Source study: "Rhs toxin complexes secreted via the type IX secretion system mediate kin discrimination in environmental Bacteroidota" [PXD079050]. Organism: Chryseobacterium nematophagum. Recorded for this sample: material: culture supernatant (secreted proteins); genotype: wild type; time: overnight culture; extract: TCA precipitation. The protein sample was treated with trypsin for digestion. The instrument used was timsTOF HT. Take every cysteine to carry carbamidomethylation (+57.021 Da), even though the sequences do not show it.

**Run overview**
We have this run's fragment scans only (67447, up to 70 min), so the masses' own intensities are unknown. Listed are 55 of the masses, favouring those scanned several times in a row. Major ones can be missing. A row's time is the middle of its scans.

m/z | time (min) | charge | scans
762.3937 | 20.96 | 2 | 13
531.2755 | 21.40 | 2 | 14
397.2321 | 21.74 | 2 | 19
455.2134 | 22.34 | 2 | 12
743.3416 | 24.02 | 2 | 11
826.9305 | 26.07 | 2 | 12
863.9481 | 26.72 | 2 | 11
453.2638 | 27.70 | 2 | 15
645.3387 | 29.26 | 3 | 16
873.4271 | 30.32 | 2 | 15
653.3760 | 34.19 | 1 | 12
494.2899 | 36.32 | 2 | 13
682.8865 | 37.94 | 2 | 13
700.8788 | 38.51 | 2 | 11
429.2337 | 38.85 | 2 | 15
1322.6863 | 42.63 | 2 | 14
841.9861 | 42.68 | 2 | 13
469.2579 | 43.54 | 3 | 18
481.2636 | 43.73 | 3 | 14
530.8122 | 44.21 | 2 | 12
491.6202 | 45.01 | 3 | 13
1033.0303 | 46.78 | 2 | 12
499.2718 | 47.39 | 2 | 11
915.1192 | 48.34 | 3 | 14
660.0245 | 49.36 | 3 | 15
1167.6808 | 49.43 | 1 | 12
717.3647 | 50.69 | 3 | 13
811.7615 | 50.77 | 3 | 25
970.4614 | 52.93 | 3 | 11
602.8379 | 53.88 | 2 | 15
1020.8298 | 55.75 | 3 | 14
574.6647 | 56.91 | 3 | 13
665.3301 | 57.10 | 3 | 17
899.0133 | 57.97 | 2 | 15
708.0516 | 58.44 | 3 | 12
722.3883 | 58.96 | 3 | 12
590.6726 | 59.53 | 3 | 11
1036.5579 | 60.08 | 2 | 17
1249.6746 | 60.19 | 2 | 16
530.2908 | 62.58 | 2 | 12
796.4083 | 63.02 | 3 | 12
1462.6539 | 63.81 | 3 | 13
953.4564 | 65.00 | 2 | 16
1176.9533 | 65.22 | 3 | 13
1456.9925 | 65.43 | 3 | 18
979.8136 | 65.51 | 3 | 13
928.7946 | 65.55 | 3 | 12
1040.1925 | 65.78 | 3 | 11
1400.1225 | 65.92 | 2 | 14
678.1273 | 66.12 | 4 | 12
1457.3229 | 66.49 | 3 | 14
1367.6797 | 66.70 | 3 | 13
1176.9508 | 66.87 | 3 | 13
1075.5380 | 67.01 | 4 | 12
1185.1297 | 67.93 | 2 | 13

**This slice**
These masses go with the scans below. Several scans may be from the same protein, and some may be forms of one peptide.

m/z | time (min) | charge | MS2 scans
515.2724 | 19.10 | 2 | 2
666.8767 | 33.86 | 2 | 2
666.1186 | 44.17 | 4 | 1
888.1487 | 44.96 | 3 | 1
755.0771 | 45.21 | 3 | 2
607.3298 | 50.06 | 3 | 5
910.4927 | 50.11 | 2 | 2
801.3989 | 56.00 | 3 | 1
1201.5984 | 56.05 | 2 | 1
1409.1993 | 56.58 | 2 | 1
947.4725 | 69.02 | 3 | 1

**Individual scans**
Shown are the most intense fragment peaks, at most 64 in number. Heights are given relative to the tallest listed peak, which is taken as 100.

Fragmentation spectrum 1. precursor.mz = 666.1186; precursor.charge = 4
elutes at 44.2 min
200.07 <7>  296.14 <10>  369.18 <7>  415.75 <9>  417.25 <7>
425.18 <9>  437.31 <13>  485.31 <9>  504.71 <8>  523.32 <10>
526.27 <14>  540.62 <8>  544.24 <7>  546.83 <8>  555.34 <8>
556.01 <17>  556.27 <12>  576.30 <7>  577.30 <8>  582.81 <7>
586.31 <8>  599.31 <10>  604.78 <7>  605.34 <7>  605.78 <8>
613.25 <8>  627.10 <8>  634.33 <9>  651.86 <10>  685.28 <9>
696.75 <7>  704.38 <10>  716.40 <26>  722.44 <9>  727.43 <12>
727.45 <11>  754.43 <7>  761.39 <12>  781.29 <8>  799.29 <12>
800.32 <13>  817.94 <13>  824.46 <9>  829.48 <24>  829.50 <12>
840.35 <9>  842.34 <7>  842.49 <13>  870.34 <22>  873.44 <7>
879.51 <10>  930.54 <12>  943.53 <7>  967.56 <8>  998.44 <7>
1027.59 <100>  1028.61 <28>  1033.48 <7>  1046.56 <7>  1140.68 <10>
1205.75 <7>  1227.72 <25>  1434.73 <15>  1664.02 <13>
Likeliest peptide: SAHEMGADAKPIIISIPTLNGKIER (99%)
Source protein: T9SS C-terminal target domain-containing protein (D1632_17445, A0A3M7L9E5)
Identified fragments:
1027.59: y9
716.40: y6
1227.72: y11
829.48: y7
870.34: b9
1434.73: b14
437.31: internal PIII
817.94: b16(2+)
1664.02: y15
761.39: b15(2+)
799.29: b8
930.54: y8
727.43: y13(2+)
296.14: b3
1140.68: y10
425.18: b4
781.29: b8-H2O
555.34: y15(3+)
613.25: b6
998.44: b10
842.34: a9
605.34: y11-H2O(2+)
604.78: b12(2+)
417.25: y3

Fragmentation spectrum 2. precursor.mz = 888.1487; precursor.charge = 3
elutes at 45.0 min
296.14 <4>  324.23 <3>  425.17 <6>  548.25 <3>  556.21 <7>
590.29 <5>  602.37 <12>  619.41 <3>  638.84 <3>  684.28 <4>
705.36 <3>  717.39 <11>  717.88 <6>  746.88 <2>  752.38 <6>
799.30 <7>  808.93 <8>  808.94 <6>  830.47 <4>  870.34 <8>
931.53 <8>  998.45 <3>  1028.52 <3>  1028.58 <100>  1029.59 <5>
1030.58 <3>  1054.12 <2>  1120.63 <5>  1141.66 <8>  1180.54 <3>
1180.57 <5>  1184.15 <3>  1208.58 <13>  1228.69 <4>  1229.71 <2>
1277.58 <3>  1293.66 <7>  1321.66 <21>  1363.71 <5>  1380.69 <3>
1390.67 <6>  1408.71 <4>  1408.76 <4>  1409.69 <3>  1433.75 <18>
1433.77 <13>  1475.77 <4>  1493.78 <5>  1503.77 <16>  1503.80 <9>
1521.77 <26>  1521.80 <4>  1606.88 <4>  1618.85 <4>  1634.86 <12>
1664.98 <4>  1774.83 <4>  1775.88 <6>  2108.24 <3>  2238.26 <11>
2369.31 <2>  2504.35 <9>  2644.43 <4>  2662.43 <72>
Relative to scan 1, this peptide measures about 0.98 Da heavier. Shared peaks include scan 1's b3, b4, b8, b9 and b10. Moved by the same mass: scan 1's y6 to 717.39, y7 to 830.47, y8 to 931.53, y9 to 1028.58, y10 to 1141.66.
Likeliest peptide: SAHEMGADAKPIIISIPTLN(+0.98)GKIER (98%)
Source protein: T9SS C-terminal target domain-containing protein (D1632_17445, A0A3M7L9E5)
Identified fragments:
1028.58: y9
2662.43: precursor
1521.77: b15
1321.66: b13
1503.77: b15-H2O
1208.58: b12
1634.86: b16
602.37: y5
717.39: y6
2238.26: y21
2504.35: y23
1141.66: y10
870.34: b9
808.93: b16-H2O(2+)
931.53: y8
556.21: b5
799.30: b8
1293.66: a13
752.38: b15-H2O(2+)
717.88: b14(2+)
425.17: b4
1493.78: a15
1228.69: y11
830.47: y7
684.28: b7
296.14: b3
1664.98: y15
548.25: b11(2+)
998.45: b10
324.23: internal PII
1184.15: y22(2+)
1054.12: y20(2+)

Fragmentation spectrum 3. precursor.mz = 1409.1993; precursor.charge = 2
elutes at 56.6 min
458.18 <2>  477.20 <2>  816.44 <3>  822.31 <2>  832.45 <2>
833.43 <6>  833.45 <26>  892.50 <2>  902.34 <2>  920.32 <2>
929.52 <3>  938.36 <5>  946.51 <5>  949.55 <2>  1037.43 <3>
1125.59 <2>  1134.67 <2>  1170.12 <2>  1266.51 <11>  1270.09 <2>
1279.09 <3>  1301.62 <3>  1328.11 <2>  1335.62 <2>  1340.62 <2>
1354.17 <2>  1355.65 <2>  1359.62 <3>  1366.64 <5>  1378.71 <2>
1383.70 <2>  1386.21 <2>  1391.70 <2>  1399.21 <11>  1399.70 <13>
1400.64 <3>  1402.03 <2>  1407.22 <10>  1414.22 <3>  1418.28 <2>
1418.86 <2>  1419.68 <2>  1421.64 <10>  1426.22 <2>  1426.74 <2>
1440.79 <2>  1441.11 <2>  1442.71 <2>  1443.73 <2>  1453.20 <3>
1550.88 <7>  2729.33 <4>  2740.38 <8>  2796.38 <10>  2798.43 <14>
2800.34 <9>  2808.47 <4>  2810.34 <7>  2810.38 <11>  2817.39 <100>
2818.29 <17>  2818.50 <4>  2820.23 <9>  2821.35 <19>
Likeliest peptide: TCDVETTMVNN(+0.98)PPLINALPTYNIPK as its M+1 isotope (45%); or TCDVETTMVN(+0.98)NPPLINALPTYN(+0.98)IPK (10%)
Source protein: T9SS C-terminal target domain-containing protein (D1632_17445, A0A3M7L9E5), if the peptide is right
Identified fragments (first sequence):
833.45: y7 M+1
1399.70: precursor-H2O(2+)
1266.51: b11
1550.88: y14
938.36: b8
1037.43: b9
458.18: b4-H2O
832.45: y7

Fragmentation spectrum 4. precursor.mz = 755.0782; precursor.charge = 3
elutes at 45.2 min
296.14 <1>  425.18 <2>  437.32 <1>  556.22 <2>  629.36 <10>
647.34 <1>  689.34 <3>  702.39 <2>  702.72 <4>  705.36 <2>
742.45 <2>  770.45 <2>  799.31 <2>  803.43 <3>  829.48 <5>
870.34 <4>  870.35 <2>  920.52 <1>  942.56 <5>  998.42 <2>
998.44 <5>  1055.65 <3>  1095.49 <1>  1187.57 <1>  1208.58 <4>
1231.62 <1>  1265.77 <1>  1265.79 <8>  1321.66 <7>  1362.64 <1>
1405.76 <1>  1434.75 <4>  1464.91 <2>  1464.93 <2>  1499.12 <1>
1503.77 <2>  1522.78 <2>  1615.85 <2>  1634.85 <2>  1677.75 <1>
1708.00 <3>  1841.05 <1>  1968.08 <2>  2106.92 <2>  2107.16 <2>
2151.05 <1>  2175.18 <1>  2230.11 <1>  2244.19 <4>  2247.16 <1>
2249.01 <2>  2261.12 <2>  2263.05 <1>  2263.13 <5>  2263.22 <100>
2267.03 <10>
Against scan 1, the neutral mass is about 398.23 Da lighter. The peaks in common include scan 1's b3, b4, b8, b9, b10 and b14. Moved by the same mass: scan 1's y9 to 629.36 (y6 here), y10 to 742.45 (y7 here), y11 to 829.48 (y8 here), y15 to 1265.79 (y12 here).
Likeliest peptide: SAHEMGADAKPIIISIPTLNGK (99%)
Source protein: T9SS C-terminal target domain-containing protein (D1632_17445, A0A3M7L9E5)
Identified fragments:
2263.22: precursor
629.36: y6
1265.79: y12
1321.66: b13
998.44: b10
942.56: y9
829.48: y8
1208.58: b12
702.72: y20(3+) M+1
1434.75: b14
870.34: b9
1708.00: y17
1055.65: y10
1464.91: y14
1968.08: y19
742.45: y7
425.18: b4
702.39: y20(3+)
1634.85: b16
1503.77: b15-H2O
556.22: b5
799.31: b8
1095.49: b11
296.14: b3

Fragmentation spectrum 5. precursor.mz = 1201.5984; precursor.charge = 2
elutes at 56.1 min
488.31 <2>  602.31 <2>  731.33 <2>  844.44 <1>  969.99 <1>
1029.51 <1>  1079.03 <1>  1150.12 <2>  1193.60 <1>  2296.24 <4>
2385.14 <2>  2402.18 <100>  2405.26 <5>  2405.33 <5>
Likeliest peptide: VFFAHEIANNENWINDVLEK (60%)
Source protein: Agmatinase (speB, A0A3M7LBE3), if the peptide is right
Identified fragments:
2402.18: precursor
488.31: y4
602.31: b5
844.44: b7
1029.51: b9

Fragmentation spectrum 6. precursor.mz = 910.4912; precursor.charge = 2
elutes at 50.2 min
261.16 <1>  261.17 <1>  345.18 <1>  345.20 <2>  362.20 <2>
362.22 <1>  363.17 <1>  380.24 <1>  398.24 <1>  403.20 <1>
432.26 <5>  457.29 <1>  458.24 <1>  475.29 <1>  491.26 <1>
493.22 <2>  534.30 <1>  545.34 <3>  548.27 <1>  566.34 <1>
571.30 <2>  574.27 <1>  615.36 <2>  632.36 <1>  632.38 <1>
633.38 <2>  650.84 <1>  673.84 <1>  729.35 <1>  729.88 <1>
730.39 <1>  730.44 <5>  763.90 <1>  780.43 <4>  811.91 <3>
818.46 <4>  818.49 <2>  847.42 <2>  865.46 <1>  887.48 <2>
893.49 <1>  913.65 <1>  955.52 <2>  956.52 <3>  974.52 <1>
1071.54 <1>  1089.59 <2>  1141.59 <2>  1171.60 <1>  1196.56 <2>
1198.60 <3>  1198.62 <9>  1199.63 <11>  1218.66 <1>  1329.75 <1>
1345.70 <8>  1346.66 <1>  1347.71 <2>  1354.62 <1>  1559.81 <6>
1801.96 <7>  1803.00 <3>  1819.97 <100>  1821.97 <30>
Likeliest peptide: LFTLFGGEHSVSIGSIR (99%)
Source protein: Agmatinase (speB, A0A3M7LBE3)
Identified fragments:
1819.97: precursor
1199.63: y12 M+1
1198.62: y12
1345.70: y13
1559.81: y15
432.26: y4
818.46: y8
545.34: y5
847.42: b8-H2O
955.52: y9
571.30: y11(2+)
1141.59: y11
615.36: y6-NH3
362.20: b3
475.29: b4
261.16: b2
730.39: y14(2+) M+1
1071.54: b10-H2O
457.29: b4-H2O
632.38: y6
729.88: y14(2+)

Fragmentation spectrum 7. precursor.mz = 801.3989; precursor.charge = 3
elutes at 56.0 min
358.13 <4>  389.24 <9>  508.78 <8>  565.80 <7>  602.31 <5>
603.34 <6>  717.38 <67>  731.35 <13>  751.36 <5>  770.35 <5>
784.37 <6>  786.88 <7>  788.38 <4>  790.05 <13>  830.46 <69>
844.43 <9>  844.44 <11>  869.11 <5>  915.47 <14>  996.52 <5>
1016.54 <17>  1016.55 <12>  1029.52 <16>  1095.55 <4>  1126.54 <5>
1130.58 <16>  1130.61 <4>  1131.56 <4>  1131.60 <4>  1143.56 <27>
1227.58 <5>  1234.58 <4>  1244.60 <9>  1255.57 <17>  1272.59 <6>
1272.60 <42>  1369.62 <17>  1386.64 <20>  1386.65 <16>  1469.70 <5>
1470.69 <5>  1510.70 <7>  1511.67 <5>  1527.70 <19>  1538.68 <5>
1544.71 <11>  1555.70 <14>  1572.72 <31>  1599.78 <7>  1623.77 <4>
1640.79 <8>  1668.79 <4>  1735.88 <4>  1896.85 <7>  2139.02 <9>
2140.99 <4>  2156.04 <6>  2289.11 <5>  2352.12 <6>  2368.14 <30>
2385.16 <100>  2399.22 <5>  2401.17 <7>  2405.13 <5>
Likeliest peptide: VFFAHEIANNENWINDVLEK (99%)
Source protein: Agmatinase (speB, A0A3M7LBE3)
Identified fragments:
830.46: y7
717.38: y6
1272.60: b11
1572.72: b13
1143.56: b10
1386.64: b12
1369.62: b12-NH3
1255.57: b11-NH3
1029.52: b9
1130.58: y9
1555.70: b13-NH3
915.47: b8
731.35: b6
1016.55: y8
2139.02: y18-NH3
389.24: y3
844.43: b7
508.78: y8(2+)
565.80: y9(2+)
1896.85: b16-H2O
603.34: y5
2156.04: y18
602.31: b5
1470.69: y12-NH3
1126.54: b10-NH3
1469.70: y12-H2O
358.13: internal NNE
1668.79: b14-NH3

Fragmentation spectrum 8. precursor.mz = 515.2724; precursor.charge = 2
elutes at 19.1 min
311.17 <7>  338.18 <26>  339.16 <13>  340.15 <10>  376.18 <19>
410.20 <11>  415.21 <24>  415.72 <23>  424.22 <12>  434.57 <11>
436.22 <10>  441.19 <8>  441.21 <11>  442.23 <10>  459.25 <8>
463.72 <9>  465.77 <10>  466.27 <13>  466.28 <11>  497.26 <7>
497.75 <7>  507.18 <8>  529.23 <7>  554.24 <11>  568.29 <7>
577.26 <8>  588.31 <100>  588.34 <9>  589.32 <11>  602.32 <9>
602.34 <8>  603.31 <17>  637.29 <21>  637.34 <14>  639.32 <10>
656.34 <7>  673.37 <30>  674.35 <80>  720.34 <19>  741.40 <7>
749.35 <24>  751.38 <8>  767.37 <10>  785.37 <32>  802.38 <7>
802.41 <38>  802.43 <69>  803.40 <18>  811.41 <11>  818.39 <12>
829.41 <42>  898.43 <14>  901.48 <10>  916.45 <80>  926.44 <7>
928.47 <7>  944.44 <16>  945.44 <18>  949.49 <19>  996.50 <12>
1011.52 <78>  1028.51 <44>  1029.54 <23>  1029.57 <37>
Likeliest peptide: QVQANLNN(+0.98)K (70%); or QVQANLN(+0.98)NK (25%); or QVQAN(+0.98)LNNK (5%)
The fragments leave the site open.
Source protein: T9SS C-terminal target domain-containing protein (D1632_17445, A0A3M7L9E5)
Identified fragments (first sequence):
674.35: y6
802.41: y7
785.37: y7-NH3
338.18: b3-H2O
376.18: y3
603.31: y5
637.34: b6-NH3
339.16: b3-NH3
410.20: b4-NH3
901.48: y8
751.38: b7-NH3

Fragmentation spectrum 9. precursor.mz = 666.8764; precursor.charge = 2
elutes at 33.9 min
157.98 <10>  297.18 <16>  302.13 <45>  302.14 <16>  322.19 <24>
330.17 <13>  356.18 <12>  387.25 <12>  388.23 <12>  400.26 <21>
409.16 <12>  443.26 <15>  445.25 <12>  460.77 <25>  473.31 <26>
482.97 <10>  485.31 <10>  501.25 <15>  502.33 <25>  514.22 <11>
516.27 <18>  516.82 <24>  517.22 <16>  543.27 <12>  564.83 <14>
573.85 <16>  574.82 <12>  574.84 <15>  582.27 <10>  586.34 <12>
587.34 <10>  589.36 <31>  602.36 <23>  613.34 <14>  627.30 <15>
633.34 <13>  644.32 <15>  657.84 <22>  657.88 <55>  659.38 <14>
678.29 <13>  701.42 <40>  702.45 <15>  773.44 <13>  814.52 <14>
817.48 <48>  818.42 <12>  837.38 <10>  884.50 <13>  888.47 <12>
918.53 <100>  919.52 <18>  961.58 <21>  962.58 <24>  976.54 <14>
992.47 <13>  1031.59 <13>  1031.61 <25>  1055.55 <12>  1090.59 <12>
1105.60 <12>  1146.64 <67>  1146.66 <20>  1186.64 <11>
Likeliest peptide: SVDITDLSNIKK (99%)
Source protein: T9SS C-terminal target domain-containing protein (D1632_17445, A0A3M7L9E5)
Identified fragments:
918.53: y8
1146.64: y10
657.88: precursor-H2O(2+)
817.48: y7
302.13: b3
589.36: y5
502.33: y4
1031.61: y9
516.27: b5
443.26: internal SNIK
702.45: y6
330.17: internal DIT
1186.64: b11
485.31: y4-NH3

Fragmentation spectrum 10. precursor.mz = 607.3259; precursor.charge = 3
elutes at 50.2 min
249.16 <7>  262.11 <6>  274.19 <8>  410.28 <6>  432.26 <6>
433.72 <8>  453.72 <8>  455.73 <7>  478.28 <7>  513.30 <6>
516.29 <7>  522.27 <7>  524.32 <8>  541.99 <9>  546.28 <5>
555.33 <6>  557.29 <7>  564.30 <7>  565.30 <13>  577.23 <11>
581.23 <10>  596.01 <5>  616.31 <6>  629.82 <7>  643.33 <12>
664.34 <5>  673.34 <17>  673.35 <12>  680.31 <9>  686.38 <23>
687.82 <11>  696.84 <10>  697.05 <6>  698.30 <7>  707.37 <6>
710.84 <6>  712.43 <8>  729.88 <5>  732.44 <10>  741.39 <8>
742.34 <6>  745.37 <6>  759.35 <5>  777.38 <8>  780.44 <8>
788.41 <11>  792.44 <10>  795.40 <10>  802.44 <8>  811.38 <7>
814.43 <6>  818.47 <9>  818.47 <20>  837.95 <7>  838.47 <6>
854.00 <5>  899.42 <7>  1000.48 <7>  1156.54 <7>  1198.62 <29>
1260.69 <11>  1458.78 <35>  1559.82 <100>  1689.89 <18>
Same neutral mass as scan 6, at another charge and at about the same time. The peaks in common include that scan's y4, y8, y12, y14(2+) and y15.
Likeliest peptide: LFTLFGGEHSVSIGSIR (90%)
Source protein: Agmatinase (speB, A0A3M7LBE3)
Identified fragments:
1559.82: y15
1458.78: y14
1198.62: y12
818.47: y8
1689.89: y16-NH3
673.34: y13(2+)
478.28: y9(2+)
814.43: b16-H2O(2+)
432.26: y4
729.88: y14(2+)
664.34: y13-H2O(2+)

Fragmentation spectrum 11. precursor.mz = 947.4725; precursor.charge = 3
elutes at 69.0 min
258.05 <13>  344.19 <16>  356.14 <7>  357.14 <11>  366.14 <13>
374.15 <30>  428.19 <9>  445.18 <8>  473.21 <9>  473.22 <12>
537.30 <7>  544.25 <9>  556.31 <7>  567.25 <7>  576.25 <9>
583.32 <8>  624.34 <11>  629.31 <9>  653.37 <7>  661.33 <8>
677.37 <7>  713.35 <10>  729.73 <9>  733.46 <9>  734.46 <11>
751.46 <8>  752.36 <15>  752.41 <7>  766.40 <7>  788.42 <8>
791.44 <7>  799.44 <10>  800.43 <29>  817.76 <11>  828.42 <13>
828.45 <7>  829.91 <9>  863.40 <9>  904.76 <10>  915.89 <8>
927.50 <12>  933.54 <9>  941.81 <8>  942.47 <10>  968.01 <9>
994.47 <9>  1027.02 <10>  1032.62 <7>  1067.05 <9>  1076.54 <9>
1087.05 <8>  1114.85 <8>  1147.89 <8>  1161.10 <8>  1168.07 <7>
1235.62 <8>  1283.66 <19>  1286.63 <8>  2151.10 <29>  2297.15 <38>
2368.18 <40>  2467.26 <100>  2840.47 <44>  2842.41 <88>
Likeliest peptide: CNVVAFDIVELMDSPMAKPSAFLASK (60%)
Source protein: Agmatinase (speB, A0A3M7LBE3), if the peptide is right
Identified fragments:
2467.26: y23
2368.18: y22
2297.15: y21
374.15: b3
1283.66: y24(2+)
258.05: b2-NH3
473.22: b4
624.34: y12(2+)
1067.05: y20-NH3(2+)
544.25: b5
941.81: precursor-NH3(3+)
356.14: b3-H2O

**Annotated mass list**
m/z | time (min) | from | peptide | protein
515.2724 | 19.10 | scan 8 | QVQANLNN(+0.98)K (site uncertain) | T9SS C-terminal target domain-containing protein (A0A3M7L9E5)
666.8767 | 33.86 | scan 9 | SVDITDLSNIKK | T9SS C-terminal target domain-containing protein (A0A3M7L9E5)
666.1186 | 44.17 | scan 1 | SAHEMGADAKPIIISIPTLNGKIER | T9SS C-terminal target domain-containing protein (A0A3M7L9E5)
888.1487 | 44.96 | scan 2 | SAHEMGADAKPIIISIPTLN(+0.98)GKIER | T9SS C-terminal target domain-containing protein (A0A3M7L9E5)
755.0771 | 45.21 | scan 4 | SAHEMGADAKPIIISIPTLNGK | T9SS C-terminal target domain-containing protein (A0A3M7L9E5)
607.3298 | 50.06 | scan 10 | LFTLFGGEHSVSIGSIR | speB
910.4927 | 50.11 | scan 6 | LFTLFGGEHSVSIGSIR | speB
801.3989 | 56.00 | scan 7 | VFFAHEIANNENWINDVLEK | speB
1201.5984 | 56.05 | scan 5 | VFFAHEIANNENWINDVLEK (uncertain) | speB, if the peptide is right
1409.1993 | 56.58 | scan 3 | TCDVETTMVNN(+0.98)PPLINALPTYNIPK as its M+1 isotope (only a guess) | T9SS C-terminal target domain-containing protein (A0A3M7L9E5), if the peptide is right
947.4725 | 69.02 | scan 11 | CNVVAFDIVELMDSPMAKPSAFLASK (uncertain) | speB, if the peptide is right

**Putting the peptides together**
- Scans 1, 2, 4, 8 and 9: 4 peptides of T9SS C-terminal target domain-containing protein (D1632_17445, A0A3M7L9E5). These scans cover residues 34-45, 61-85 and 412-420 of its 990 residues. Scan 3 may belong here too.
- Scans 6, 7 and 10: 2 peptides of Agmatinase (speB, A0A3M7LBE3). These scans cover residues 98-114 and 179-198 of its 284 residues. Scans 5 and 11 may belong here too.